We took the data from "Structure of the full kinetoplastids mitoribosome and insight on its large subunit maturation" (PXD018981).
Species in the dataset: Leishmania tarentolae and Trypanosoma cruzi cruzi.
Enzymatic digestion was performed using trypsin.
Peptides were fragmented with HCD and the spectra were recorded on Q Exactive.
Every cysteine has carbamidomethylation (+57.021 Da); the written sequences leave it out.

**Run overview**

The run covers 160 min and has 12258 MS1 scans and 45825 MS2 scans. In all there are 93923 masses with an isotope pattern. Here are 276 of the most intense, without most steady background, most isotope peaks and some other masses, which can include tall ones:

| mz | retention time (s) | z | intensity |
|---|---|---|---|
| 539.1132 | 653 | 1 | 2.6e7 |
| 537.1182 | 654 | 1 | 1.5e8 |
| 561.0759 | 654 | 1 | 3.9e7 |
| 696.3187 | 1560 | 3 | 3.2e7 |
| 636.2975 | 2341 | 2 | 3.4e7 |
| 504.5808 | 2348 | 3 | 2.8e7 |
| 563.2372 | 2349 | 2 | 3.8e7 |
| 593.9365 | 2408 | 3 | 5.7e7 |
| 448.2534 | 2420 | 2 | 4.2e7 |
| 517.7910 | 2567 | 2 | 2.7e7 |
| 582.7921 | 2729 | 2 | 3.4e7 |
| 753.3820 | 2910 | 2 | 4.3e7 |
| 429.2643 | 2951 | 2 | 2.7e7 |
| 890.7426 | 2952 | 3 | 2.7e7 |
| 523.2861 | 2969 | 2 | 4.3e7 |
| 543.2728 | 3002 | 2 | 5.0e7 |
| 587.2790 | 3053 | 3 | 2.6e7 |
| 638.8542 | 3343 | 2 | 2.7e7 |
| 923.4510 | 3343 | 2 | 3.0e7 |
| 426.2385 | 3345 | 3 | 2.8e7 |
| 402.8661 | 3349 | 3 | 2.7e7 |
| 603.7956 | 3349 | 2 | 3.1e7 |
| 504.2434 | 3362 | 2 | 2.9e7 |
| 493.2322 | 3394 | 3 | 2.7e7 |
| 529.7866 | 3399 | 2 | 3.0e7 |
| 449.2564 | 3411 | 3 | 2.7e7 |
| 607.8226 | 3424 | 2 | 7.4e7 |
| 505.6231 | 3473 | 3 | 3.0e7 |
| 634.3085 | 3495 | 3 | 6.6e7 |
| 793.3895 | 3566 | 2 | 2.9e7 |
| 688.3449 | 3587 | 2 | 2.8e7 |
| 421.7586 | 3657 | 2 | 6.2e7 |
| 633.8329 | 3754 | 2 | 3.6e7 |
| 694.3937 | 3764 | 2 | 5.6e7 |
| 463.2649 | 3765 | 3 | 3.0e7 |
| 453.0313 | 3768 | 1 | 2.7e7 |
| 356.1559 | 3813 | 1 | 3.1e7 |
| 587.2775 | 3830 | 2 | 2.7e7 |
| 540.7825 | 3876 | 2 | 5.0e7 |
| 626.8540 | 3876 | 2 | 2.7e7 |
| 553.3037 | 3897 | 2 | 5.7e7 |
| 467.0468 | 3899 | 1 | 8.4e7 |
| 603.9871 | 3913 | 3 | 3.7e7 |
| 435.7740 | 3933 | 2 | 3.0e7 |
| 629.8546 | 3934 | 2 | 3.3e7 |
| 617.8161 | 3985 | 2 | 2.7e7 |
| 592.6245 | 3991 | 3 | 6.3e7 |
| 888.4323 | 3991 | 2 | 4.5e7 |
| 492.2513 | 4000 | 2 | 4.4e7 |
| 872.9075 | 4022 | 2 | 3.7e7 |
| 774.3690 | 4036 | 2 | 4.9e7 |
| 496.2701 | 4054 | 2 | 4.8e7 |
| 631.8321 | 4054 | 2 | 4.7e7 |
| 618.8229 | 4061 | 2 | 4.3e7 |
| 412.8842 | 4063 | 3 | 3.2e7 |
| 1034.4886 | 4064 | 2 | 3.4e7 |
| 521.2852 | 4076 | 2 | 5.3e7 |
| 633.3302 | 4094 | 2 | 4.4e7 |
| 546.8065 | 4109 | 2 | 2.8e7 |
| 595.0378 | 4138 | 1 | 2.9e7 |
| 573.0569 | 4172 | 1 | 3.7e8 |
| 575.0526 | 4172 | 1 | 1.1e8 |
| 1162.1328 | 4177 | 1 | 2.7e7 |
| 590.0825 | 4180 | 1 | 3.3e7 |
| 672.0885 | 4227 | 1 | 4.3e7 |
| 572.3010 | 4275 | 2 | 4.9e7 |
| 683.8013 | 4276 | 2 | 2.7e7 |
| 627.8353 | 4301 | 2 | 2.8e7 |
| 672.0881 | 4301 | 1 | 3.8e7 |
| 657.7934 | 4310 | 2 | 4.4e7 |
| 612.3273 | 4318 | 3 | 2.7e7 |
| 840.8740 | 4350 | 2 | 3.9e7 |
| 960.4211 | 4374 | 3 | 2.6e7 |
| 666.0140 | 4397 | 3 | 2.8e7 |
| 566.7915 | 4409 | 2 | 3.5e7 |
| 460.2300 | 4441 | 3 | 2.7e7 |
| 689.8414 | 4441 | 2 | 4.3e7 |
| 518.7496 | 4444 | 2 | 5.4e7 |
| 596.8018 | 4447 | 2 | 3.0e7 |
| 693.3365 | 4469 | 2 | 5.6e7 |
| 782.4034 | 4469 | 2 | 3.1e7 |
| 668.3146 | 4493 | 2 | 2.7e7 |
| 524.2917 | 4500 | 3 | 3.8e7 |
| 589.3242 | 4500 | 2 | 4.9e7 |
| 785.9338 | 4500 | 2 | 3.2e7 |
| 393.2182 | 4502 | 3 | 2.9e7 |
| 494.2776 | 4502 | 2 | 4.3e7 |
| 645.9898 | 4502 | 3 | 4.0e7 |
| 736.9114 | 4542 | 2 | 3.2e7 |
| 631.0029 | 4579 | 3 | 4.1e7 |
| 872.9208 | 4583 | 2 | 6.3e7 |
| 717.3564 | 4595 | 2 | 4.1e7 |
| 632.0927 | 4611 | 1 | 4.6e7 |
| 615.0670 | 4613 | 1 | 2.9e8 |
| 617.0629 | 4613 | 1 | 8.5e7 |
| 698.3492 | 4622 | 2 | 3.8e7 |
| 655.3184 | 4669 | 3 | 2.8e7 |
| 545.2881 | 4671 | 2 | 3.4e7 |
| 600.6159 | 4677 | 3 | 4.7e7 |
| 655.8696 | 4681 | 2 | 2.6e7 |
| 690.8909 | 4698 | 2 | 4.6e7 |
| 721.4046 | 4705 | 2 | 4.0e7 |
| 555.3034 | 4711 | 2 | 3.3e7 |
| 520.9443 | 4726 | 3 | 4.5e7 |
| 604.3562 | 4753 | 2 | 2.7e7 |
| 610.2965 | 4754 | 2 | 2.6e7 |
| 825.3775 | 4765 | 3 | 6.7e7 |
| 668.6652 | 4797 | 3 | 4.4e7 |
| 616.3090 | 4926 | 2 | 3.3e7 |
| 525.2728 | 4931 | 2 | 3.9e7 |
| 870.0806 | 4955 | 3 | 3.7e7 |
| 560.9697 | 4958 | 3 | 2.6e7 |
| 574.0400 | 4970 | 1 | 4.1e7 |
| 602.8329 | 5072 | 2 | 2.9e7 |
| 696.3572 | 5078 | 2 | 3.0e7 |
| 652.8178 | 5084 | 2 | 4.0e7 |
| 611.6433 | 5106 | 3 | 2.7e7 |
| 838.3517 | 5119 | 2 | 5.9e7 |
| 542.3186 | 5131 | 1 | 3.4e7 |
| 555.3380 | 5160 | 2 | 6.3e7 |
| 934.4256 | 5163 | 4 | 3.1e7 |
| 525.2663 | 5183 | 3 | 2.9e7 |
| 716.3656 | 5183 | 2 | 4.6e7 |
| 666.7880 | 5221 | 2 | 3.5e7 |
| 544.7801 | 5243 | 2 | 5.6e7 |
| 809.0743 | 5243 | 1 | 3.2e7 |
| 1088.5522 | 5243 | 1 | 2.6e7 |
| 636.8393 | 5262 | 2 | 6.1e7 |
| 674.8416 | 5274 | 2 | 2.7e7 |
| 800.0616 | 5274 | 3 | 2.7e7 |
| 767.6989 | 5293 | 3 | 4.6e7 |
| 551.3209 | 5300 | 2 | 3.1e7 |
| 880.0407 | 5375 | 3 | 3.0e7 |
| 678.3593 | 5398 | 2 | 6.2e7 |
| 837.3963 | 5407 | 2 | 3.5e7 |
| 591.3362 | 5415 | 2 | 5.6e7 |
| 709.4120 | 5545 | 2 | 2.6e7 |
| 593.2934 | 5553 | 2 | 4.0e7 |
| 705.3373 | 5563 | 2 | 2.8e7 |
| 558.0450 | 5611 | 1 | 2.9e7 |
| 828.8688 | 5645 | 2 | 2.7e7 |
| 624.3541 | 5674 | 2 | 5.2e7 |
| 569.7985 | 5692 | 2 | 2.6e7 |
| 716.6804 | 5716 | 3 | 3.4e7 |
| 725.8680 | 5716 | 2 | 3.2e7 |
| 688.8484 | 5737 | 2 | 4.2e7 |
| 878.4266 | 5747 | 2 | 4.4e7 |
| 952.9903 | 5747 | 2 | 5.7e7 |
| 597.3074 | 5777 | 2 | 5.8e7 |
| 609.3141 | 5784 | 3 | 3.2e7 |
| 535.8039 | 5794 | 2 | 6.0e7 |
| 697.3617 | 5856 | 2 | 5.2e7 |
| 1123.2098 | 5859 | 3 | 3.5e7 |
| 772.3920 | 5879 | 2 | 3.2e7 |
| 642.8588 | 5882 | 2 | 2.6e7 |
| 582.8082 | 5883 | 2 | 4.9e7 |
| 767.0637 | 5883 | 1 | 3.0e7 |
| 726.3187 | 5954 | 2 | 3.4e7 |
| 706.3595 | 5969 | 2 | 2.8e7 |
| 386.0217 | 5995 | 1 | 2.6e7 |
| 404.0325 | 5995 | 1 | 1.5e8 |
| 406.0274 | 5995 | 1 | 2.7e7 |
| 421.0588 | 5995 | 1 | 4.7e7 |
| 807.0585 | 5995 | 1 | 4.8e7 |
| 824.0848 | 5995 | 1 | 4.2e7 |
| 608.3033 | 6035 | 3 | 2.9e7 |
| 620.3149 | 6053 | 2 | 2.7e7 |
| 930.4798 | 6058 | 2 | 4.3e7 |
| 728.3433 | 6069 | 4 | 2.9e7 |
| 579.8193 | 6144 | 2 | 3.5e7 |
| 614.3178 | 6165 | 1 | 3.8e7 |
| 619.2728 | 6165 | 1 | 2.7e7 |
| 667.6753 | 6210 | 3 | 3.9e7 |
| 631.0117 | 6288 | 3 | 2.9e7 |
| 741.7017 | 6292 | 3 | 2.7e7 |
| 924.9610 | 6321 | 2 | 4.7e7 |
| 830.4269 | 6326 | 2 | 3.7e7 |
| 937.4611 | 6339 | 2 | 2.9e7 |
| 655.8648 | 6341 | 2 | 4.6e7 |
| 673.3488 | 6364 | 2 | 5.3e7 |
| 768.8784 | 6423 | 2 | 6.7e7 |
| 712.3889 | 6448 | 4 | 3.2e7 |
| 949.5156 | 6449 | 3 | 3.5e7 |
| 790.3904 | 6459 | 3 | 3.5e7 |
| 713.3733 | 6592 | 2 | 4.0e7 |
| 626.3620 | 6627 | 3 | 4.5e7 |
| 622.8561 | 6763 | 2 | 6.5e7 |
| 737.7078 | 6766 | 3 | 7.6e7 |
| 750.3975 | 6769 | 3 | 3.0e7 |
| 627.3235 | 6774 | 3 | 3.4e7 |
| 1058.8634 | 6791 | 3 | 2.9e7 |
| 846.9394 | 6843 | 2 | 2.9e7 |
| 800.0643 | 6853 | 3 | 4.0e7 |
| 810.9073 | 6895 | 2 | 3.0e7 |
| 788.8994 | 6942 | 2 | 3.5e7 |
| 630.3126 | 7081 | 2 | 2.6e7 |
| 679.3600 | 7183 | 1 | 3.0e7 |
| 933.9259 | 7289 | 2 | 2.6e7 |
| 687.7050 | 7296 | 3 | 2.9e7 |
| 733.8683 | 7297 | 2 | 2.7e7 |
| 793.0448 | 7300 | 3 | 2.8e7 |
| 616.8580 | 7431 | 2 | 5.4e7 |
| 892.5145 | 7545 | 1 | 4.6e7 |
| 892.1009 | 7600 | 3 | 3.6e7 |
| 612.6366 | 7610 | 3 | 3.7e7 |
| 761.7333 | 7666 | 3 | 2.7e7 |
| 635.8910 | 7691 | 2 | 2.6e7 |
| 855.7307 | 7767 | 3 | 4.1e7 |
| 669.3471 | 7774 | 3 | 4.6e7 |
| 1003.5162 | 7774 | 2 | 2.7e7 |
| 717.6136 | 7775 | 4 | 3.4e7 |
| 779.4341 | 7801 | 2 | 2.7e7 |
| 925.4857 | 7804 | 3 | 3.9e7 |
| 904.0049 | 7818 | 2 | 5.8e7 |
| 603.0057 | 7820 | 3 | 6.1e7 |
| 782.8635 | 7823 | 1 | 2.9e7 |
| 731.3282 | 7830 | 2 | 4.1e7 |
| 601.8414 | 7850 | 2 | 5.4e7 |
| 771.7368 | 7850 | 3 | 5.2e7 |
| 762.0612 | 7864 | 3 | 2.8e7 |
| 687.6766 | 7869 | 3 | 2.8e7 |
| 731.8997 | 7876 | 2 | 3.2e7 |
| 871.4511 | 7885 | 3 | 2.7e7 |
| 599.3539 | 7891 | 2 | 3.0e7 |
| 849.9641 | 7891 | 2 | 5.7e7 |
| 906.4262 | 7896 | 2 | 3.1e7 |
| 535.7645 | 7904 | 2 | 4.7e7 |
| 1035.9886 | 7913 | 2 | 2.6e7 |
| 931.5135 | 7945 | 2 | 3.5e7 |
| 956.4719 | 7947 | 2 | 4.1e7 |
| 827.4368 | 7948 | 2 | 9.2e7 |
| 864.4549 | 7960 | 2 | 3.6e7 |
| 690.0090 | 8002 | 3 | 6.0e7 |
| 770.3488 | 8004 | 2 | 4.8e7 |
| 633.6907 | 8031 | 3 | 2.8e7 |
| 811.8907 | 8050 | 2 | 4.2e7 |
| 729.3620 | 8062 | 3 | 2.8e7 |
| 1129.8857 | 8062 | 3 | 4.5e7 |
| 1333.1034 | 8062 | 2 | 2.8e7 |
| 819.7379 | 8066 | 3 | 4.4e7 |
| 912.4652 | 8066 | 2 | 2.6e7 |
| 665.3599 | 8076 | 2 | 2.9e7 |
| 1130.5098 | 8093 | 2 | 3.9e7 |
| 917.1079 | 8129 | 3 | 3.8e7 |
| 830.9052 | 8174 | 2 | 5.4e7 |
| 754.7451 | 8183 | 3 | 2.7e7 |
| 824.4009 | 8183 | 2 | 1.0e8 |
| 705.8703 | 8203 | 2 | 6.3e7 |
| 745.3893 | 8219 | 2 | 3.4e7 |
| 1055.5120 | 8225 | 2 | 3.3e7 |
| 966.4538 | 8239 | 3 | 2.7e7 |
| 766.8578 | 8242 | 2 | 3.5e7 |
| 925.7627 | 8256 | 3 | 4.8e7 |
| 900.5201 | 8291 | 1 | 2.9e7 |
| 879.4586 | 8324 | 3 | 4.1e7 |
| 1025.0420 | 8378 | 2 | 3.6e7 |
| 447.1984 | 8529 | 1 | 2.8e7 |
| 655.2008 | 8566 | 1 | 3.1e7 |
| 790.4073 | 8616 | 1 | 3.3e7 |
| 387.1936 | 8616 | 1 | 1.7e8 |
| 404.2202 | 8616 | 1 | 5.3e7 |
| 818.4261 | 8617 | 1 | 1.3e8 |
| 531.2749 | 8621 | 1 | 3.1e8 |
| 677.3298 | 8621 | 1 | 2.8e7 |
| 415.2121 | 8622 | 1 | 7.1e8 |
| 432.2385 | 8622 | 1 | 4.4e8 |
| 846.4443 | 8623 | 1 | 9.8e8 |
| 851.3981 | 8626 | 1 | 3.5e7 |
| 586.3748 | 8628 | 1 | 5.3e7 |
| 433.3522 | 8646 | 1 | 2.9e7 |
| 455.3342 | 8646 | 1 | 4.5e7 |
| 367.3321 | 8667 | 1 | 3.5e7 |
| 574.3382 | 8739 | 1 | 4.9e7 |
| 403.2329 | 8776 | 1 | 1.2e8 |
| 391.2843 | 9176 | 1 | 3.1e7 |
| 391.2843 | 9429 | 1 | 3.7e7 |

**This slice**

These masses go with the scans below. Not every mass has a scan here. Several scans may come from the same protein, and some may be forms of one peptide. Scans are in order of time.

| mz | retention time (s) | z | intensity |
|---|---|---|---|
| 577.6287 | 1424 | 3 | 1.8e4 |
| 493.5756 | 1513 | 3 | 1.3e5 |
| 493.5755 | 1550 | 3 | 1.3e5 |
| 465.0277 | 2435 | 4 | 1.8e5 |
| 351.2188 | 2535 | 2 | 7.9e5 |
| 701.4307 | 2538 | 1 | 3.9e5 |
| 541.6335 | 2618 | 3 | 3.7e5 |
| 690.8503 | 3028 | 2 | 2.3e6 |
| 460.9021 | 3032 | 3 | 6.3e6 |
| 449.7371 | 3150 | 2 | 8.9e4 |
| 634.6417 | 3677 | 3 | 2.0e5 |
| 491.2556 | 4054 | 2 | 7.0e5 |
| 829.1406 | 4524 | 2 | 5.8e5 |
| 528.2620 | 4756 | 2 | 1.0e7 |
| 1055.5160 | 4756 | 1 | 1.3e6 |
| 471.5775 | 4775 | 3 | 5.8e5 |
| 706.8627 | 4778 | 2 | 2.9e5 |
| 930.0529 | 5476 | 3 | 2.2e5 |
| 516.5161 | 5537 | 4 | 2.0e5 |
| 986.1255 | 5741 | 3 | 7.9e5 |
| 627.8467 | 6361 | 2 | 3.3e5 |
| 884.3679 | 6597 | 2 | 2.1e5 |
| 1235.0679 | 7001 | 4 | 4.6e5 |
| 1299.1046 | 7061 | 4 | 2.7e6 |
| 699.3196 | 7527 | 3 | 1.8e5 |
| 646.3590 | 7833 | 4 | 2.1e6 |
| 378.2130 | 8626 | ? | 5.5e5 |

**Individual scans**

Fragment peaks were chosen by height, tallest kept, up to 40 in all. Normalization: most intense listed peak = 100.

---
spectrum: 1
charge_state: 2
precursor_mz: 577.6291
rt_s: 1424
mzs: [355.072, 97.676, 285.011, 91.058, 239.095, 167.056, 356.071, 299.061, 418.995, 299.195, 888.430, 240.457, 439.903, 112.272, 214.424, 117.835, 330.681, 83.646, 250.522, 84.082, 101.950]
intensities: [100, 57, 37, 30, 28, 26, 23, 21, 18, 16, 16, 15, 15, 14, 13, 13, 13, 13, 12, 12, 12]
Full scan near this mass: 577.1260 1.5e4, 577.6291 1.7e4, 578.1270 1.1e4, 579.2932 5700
Leading candidate: not identified

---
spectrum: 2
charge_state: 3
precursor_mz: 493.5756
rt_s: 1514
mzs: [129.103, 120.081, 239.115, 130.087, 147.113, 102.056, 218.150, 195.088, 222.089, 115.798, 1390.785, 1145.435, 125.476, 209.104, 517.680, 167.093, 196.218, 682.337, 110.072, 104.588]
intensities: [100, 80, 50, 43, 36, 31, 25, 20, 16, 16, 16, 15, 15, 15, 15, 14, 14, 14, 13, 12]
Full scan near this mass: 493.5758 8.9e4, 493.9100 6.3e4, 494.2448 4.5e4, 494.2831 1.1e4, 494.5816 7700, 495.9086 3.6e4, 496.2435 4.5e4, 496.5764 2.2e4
Leading candidate: THAKTEEETSFAK
Match probability: 90%
Competing matches: none
Annotated peaks: immonium E = 102.056, immonium H = 110.072, immonium F = 120.081, y1-H2O = 129.103, y1-NH3 = 130.087, y1 = 147.113, internal-HA = 209.104, y2 = 218.150, b2 = 239.115, y6 = 682.337

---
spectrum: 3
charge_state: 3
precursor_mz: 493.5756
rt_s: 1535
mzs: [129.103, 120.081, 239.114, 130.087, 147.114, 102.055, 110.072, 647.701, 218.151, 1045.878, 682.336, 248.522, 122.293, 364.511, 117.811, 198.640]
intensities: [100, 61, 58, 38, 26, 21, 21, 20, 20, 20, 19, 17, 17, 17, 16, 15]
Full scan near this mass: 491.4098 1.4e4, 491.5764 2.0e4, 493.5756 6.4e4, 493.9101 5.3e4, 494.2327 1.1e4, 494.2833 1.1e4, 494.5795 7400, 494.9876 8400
Same precursor as scan 2 and at about the same time. Recurring here: scan 2's b2, y1, y2 and y6.
Leading candidate: THAKTEEETSFAK
Match probability: 90%
Competing matches: none
Annotated peaks: immonium E = 102.055, immonium H = 110.072, immonium F = 120.081, y1-H2O = 129.103, y1-NH3 = 130.087, y1 = 147.114, y2 = 218.151, b2 = 239.114, y6 = 682.336

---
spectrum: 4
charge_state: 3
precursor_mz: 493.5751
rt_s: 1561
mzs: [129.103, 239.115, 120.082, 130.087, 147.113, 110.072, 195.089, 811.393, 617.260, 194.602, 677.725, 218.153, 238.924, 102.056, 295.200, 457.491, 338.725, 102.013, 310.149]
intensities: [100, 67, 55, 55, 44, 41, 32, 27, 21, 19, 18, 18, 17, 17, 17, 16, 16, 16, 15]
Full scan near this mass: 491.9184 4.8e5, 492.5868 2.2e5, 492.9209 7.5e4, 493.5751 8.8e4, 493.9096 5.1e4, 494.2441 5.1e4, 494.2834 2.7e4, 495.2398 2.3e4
Same precursor as scan 2. Shared peaks include that scan's b2, y1 and y2.
Leading candidate: THAKTEEETSFAK
Match probability: 90%
Competing matches: none
Annotated peaks: immonium E = 102.056, immonium H = 110.072, immonium F = 120.082, y1-H2O = 129.103, y1-NH3 = 130.087, y1 = 147.113, y2 = 218.153, b2 = 239.115, b3 = 310.149, y7 = 811.393

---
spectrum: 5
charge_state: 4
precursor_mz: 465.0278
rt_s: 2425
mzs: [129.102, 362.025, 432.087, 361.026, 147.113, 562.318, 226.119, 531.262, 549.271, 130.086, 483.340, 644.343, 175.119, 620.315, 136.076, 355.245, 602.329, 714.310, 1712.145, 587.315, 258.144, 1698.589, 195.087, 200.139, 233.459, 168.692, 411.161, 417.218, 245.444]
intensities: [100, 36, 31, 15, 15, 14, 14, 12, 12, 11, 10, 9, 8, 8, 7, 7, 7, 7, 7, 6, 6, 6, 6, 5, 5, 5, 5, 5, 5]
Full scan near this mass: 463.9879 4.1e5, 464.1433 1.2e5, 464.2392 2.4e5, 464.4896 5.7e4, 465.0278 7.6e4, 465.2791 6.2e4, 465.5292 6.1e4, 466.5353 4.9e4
Leading candidate: none found

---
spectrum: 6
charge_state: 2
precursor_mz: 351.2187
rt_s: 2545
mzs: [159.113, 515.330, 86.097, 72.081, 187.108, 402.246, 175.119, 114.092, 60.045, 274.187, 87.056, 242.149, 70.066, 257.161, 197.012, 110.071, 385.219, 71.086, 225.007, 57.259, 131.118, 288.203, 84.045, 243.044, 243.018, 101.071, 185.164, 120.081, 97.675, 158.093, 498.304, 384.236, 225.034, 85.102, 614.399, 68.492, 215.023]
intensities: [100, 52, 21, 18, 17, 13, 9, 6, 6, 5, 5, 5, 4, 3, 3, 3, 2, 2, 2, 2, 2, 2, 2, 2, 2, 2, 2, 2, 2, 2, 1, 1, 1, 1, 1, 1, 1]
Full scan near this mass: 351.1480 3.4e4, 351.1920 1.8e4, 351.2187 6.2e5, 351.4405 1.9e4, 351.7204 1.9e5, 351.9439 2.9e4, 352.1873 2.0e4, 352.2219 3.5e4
Leading candidate: SVLGGLR
Match probability: 85%
Competing matches: none
Annotated peaks: a1 = 60.045, immonium V = 72.081, immonium L/I = 86.097, y1-NH3 = 158.093, a2 = 159.113, y1 = 175.119, b2 = 187.108, y2 = 288.203, y4-H2O = 384.236, y4-NH3 = 385.219, y4 = 402.246, y5-NH3 = 498.304, y5 = 515.330, y6 = 614.399

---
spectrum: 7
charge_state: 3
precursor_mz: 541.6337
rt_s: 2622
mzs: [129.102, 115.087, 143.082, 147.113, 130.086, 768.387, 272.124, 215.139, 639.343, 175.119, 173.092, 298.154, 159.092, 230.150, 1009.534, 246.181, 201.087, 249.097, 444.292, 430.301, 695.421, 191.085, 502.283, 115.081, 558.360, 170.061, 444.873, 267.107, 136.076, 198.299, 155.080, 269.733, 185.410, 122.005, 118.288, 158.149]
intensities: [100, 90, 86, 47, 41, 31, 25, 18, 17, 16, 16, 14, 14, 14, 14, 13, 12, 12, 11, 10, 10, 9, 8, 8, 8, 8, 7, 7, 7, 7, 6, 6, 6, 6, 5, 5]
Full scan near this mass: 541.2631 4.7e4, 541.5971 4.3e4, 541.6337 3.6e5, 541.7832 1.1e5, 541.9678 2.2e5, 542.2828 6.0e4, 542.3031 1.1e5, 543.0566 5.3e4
Leading candidate: AAEITKNAEHQALVK
Match probability: 99%
Competing matches: none
Annotated peaks: y2-NH3++ = 115.081, a2 = 115.087, y1-H2O = 129.102, y1-NH3 = 130.086, b2 = 143.082, y1 = 147.113, internal-AE-CO = 173.092, internal-AE = 201.087, internal-IT = 215.139, internal-TK = 230.150, y2 = 246.181, internal-EH-H2O = 249.097, internal-EH = 267.107, b3 = 272.124, y4 = 430.301, y5 = 558.360, y6 = 695.421, y9 = 1009.534

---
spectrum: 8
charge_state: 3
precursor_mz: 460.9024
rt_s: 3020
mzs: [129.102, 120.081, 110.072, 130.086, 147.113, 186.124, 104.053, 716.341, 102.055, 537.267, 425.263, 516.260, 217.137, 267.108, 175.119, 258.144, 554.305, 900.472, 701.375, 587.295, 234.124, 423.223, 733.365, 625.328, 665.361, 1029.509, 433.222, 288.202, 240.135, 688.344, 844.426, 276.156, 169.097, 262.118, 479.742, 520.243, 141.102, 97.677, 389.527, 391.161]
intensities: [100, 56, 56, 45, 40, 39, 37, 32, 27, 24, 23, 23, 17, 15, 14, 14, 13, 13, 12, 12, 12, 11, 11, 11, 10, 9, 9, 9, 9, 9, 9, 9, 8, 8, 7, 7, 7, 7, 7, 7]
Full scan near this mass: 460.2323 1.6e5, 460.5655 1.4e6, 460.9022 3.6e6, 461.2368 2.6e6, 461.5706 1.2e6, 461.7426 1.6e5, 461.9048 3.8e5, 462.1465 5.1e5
Leading candidate: MLRDAEKNFEK
Match probability: 99%
Competing matches: none
Annotated peaks: immonium E = 102.055, immonium M = 104.053, immonium F = 120.081, y1-H2O = 129.102, y1-NH3 = 130.086, y1 = 147.113, a2 = 217.137, internal-NF-CO = 234.124, y2-H2O = 258.144, internal-NF = 262.118, y2 = 276.156, internal-NFE = 391.161, y3 = 423.223, y7++ = 433.222, b8++ = 479.742, b4 = 516.260, y4-NH3 = 520.243, y4 = 537.267, b5 = 587.295, y10++ = 625.328, y5 = 665.361, a6 = 688.344, b6 = 716.341, b7 = 844.426

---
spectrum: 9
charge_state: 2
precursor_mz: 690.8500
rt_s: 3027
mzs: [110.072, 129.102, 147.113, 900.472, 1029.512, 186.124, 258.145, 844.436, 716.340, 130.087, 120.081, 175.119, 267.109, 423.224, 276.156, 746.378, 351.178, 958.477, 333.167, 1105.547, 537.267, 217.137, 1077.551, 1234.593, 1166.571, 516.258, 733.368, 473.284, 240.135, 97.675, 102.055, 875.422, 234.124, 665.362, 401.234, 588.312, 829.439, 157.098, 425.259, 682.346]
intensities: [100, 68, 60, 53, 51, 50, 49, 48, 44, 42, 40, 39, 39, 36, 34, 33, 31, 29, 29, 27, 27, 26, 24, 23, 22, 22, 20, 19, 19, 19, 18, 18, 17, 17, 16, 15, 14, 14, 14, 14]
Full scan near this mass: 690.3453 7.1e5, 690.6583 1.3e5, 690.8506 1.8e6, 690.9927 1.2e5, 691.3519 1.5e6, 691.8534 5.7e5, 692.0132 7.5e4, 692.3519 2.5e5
Same neutral mass as scan 8, at another charge and at about the same time. The peaks in common include that scan's b4, b6, b7, y1, y2, y3, y4 and y5.
Leading candidate: MLRDAEKNFEK
Match probability: 99%
Competing matches: none
Annotated peaks: immonium E = 102.055, immonium F = 120.081, y1-H2O = 129.102, y1-NH3 = 130.087, y1 = 147.113, a2 = 217.137, y2-H2O = 258.145, y2 = 276.156, b3 = 401.234, y3 = 423.224, b4 = 516.258, y4 = 537.267, y5 = 665.362, b6 = 716.340, b7 = 844.436, b8 = 958.477, a9 = 1077.551, b9 = 1105.547, b10 = 1234.593

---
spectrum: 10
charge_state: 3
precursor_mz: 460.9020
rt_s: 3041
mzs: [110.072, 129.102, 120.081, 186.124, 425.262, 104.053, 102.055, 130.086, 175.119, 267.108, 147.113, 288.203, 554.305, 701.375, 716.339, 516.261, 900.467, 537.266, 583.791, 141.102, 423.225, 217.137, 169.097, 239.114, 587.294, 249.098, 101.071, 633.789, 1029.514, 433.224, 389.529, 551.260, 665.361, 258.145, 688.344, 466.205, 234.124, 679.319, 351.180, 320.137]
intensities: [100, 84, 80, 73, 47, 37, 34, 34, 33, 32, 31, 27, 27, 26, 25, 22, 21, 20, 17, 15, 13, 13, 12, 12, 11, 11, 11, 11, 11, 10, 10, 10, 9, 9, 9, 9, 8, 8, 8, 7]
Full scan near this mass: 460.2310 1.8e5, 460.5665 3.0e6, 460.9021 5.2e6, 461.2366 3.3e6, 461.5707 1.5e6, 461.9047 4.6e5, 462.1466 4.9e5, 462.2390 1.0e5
Same precursor as scan 8 and at about the same time. The peaks in common include that scan's b4, b5, b6, y1, y3, y4, y5 and y7++.
Leading candidate: MLRDAEKNFEK
Match probability: 99%
Competing matches: none
Annotated peaks: immonium E = 102.055, immonium M = 104.053, immonium F = 120.081, y1-H2O = 129.102, y1-NH3 = 130.086, y1 = 147.113, a2 = 217.137, y2-H2O = 258.145, y3 = 423.225, y7++ = 433.224, b4 = 516.261, y4 = 537.266, b5 = 587.294, y5 = 665.361, a6 = 688.344, b6 = 716.339

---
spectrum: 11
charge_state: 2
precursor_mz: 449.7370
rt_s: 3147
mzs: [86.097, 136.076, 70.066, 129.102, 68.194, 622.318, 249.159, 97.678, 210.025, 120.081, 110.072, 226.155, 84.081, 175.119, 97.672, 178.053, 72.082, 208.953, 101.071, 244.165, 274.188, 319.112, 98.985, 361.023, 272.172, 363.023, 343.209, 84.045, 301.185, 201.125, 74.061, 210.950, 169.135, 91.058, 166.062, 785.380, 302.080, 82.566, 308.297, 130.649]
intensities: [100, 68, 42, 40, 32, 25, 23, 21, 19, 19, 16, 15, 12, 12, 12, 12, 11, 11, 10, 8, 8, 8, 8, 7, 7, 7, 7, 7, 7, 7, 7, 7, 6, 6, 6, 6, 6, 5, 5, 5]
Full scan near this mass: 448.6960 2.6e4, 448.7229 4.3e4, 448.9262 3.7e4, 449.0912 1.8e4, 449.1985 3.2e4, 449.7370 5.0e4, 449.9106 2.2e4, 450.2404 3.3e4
Leading candidate: LYSAYGPK
Match probability: 95%
Competing matches: none
Annotated peaks: immonium P = 70.066, immonium K-NH3 = 84.081, immonium L/I = 86.097, y1-H2O = 129.102, immonium Y = 136.076, y2-H2O = 226.155, y2 = 244.165, a2 = 249.159, y3 = 301.185, y6 = 622.318, y7 = 785.380

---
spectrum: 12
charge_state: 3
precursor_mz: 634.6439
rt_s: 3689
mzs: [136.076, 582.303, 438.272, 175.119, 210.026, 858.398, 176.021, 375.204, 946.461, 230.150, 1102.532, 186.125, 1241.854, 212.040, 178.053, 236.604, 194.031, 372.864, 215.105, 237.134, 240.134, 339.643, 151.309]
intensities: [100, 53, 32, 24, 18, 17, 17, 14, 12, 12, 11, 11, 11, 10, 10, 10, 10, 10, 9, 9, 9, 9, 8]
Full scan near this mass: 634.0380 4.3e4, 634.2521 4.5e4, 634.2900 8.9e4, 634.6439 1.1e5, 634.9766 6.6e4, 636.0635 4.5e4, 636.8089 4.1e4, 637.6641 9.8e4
Leading candidate: not identified

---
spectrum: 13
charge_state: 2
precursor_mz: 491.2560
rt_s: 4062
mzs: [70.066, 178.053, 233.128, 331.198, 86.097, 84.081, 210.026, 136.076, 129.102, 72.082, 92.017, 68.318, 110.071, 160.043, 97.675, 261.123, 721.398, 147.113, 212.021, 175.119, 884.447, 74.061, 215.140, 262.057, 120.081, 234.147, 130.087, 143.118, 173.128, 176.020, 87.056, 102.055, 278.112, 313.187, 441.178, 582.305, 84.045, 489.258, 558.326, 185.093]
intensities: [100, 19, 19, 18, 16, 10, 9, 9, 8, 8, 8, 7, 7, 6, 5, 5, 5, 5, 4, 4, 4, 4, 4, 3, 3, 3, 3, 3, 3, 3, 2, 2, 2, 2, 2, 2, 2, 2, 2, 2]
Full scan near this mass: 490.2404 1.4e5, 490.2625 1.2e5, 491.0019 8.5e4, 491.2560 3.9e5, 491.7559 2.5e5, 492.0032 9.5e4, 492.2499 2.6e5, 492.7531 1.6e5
Leading candidate: PYYNLPSK
Match probability: 90%
Competing matches: none
Annotated peaks: immonium P = 70.066, immonium K-NH3 = 84.081, immonium L/I = 86.097, immonium N = 87.056, y1-H2O = 129.102, y1-NH3 = 130.087, immonium Y = 136.076, y1 = 147.113, internal-PS = 185.093, a2 = 233.128, y2 = 234.147, b2 = 261.123, internal-YN = 278.112, y3-H2O = 313.187, y3 = 331.198, internal-YYN = 441.178, y5 = 558.326, y6 = 721.398, y7 = 884.447

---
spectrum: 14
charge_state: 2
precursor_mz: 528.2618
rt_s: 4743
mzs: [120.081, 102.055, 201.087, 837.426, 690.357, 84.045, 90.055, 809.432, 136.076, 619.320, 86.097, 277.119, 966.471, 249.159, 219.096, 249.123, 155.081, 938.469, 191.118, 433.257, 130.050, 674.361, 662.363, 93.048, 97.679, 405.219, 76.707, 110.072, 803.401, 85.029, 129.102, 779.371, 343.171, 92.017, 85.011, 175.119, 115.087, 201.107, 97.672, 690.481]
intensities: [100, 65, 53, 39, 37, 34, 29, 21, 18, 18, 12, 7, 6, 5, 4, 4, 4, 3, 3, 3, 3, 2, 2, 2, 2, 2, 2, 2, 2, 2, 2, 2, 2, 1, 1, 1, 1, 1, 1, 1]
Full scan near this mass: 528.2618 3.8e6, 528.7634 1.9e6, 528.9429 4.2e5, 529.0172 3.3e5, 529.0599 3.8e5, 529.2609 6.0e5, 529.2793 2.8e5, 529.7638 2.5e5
Leading candidate: YIRADAFEA
Match probability: 99%
Competing matches: none
Annotated peaks: immonium E-H2O = 84.045, immonium L/I = 86.097, y1 = 90.055, immonium E = 102.055, immonium F = 120.081, immonium Y = 136.076, y2-H2O = 201.087, y2 = 219.096, internal-FE-CO = 249.123, a2 = 249.159, internal-FE = 277.119, internal-RAD = 343.171, b3 = 433.257, b5 = 619.320, a6 = 662.363, b6 = 690.357, y7 = 779.371, a7 = 809.432, b7 = 837.426, a8 = 938.469, b8 = 966.471

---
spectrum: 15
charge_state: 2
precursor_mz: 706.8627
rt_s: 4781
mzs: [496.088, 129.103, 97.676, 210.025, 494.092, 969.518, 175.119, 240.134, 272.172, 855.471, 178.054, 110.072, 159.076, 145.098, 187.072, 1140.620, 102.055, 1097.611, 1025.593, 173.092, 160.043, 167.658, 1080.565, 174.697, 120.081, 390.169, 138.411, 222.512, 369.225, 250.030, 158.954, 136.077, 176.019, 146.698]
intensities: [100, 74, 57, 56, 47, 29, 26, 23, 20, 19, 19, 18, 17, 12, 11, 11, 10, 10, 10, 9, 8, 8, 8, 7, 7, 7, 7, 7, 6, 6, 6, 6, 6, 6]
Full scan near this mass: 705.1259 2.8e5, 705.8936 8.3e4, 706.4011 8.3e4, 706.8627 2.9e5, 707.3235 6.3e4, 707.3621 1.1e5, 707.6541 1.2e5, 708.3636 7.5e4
Leading candidate: DAEKNFEKYIR
Match probability: 99%
Competing matches: none
Annotated peaks: immonium E = 102.055, immonium F = 120.081, immonium Y = 136.077, a2 = 159.076, y1 = 175.119, b2 = 187.072, y6 = 855.471, y7 = 969.518, y8 = 1097.611

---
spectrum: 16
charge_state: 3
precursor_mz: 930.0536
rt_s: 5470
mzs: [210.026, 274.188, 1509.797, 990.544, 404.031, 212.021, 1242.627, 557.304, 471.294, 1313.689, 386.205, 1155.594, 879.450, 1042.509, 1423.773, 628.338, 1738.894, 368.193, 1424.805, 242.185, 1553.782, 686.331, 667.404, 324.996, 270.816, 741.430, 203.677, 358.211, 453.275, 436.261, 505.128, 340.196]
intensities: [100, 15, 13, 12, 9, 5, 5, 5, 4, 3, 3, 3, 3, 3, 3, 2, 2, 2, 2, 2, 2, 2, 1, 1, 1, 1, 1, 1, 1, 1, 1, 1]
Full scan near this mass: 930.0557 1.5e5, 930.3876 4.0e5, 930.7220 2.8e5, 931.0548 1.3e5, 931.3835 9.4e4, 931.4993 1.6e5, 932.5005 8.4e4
Leading candidate: unassigned

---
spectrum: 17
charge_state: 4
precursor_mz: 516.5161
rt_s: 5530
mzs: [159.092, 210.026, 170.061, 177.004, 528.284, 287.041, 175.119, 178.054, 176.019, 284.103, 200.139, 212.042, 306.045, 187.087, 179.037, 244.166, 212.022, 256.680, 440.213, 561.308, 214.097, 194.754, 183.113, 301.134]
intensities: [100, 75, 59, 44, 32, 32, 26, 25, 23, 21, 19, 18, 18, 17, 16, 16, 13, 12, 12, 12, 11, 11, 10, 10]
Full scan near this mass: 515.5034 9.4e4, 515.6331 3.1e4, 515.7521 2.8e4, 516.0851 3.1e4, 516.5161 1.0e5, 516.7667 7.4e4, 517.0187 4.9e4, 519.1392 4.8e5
Leading candidate: WNLNTELHPADRAEIGAR
Match probability: 60%
Competing matches: none
Annotated peaks: immonium W = 159.092, y1 = 175.119, b2-NH3 = 284.103, b2 = 301.134, y10++ = 528.284

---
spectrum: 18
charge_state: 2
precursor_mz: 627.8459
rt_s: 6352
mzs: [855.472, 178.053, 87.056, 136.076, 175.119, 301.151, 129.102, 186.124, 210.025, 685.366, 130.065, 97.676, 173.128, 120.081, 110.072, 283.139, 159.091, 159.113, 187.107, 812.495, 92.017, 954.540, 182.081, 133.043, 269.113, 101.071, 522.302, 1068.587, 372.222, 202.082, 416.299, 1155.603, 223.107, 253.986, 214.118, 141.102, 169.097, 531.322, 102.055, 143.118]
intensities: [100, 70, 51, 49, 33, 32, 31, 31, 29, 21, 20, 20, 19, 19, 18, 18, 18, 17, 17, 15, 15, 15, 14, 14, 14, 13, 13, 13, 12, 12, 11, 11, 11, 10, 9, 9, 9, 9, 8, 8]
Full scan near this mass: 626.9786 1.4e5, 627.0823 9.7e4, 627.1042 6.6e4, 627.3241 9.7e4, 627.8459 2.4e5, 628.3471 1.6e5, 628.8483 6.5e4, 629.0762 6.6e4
Leading candidate: VSNVGLYALYR
Match probability: 99%
Competing matches: none
Annotated peaks: immonium N = 87.056, immonium Y = 136.076, a2 = 159.113, b2-H2O = 169.097, y1 = 175.119, internal-NV-CO = 186.124, b2 = 187.107, internal-SN = 202.082, internal-NV = 214.118, b3-H2O = 283.139, b3 = 301.151, y4 = 522.302, y5 = 685.366, y7 = 855.472, y8 = 954.540, y9 = 1068.587

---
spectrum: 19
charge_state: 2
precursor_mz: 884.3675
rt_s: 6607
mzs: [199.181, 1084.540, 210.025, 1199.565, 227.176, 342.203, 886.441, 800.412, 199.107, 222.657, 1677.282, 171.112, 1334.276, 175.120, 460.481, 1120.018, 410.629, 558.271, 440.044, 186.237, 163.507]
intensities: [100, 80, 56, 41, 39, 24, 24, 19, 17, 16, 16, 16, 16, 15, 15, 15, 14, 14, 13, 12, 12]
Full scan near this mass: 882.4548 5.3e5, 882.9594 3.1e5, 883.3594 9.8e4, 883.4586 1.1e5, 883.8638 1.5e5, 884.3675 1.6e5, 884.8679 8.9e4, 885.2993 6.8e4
Leading candidate: unknown

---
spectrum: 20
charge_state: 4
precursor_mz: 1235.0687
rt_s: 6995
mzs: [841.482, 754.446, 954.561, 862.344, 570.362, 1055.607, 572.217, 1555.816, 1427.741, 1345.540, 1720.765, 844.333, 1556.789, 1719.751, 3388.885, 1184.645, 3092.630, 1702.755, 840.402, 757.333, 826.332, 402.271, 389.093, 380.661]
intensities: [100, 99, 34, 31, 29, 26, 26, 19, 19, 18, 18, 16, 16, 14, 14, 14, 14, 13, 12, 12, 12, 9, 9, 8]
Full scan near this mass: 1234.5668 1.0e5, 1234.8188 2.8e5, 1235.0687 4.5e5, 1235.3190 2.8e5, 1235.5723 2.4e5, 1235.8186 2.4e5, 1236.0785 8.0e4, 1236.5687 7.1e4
Leading candidate: none found

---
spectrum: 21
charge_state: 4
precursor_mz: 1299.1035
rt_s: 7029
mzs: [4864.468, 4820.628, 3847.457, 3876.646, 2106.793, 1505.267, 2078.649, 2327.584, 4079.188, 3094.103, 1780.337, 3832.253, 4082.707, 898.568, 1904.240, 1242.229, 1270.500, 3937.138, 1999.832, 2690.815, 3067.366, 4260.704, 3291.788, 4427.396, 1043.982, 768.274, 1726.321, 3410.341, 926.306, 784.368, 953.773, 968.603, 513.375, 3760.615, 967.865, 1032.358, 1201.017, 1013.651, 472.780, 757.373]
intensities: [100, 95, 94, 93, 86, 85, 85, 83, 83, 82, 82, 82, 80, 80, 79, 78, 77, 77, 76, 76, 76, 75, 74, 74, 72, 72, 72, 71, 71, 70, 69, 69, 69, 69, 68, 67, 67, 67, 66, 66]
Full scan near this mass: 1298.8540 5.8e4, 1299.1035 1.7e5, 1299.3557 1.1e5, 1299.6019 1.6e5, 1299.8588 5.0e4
Leading candidate: no confident match

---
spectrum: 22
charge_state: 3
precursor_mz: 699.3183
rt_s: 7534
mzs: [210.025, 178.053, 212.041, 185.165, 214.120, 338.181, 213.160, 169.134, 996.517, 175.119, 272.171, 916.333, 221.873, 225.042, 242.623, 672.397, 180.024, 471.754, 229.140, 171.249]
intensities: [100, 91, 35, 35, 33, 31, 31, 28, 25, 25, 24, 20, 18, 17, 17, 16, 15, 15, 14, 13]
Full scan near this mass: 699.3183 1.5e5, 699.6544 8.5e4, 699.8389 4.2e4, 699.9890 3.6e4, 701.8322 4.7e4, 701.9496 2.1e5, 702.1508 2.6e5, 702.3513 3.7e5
Leading candidate: no reliable match

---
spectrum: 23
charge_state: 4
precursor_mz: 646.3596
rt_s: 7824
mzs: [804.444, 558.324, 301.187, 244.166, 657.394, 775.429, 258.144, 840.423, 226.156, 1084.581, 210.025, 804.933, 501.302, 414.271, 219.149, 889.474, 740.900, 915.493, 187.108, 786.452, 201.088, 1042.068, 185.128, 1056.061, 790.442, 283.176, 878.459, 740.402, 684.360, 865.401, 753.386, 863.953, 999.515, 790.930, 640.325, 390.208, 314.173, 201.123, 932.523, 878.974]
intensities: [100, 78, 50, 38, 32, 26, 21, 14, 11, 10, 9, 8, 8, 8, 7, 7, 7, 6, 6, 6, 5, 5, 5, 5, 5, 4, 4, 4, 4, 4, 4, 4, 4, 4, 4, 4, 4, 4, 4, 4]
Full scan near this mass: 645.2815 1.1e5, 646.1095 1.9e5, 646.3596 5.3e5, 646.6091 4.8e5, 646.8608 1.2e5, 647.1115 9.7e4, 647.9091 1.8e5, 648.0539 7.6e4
Leading candidate: not identified

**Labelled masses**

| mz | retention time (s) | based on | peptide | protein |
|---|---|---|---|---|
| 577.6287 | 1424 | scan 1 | no label | - |
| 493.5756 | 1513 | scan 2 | THAKTEEETSFAK | Cytochrome c oxidase subunit iv (A0A640KB61) |
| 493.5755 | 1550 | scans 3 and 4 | THAKTEEETSFAK | Cytochrome c oxidase subunit iv (A0A640KB61) |
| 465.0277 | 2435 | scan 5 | no label | - |
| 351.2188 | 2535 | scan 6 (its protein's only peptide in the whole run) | SVLGGLR | Retrotransposon hot spot (RHS) protein, putative (Q4CN79) (rests on one peptide) |
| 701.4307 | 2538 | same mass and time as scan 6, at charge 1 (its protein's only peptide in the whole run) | SVLGGLR | Retrotransposon hot spot (RHS) protein, putative (Q4CN79) (rests on one peptide) |
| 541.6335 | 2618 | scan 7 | AAEITKNAEHQALVK | Cytochrome c oxidase subunit iv (A0A640KB61) |
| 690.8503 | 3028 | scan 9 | MLRDAEKNFEK | Uncharacterized protein (A0A640KMQ3) |
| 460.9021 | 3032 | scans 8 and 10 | MLRDAEKNFEK | Uncharacterized protein (A0A640KMQ3) |
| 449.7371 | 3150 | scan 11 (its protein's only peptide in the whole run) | LYSAYGPK | Uncharacterized protein (A0A2V2WWY4) (rests on one peptide) |
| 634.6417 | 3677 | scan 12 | no label | - |
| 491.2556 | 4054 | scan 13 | PYYNLPSK | Uncharacterized protein (A0A640KU25) |
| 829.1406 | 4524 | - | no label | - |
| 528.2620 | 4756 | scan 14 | YIRADAFEA | Uncharacterized protein (A0A640KMQ3) |
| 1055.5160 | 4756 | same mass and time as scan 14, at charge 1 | YIRADAFEA | Uncharacterized protein (A0A640KMQ3) |
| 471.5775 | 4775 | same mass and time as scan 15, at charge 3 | DAEKNFEKYIR | Uncharacterized protein (A0A640KMQ3) |
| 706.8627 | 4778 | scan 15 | DAEKNFEKYIR | Uncharacterized protein (A0A640KMQ3) |
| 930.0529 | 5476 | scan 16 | no label | - |
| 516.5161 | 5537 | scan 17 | WNLNTELHPADRAEIGAR (uncertain) | Cytochrome c oxidase subunit iv (A0A640KB61), if the peptide is right |
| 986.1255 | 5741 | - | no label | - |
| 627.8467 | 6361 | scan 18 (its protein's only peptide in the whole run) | VSNVGLYALYR | Putative 40S ribosomal protein S23 (A0A2V2WM88) (rests on one peptide) |
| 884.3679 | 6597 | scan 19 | no label | - |
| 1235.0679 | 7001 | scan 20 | no label | - |
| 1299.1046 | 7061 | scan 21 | no label | - |
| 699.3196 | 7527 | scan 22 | no label | - |
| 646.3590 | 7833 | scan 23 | no label | - |
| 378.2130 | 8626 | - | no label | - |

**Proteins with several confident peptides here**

- Scans 2, 3, 4 and 7: 2 peptides of Cytochrome c oxidase subunit iv (LtaPh_1206900, A0A640KB61). These scans cover residues 60-72 and 317-331 of its 343 residues. Scan 17 may belong here too.
- Scans 8, 9, 10, 14 and 15: 3 peptides of Uncharacterized protein (LtaPh_3026500, A0A640KMQ3). These scans cover residues 496-515 of its 515 residues.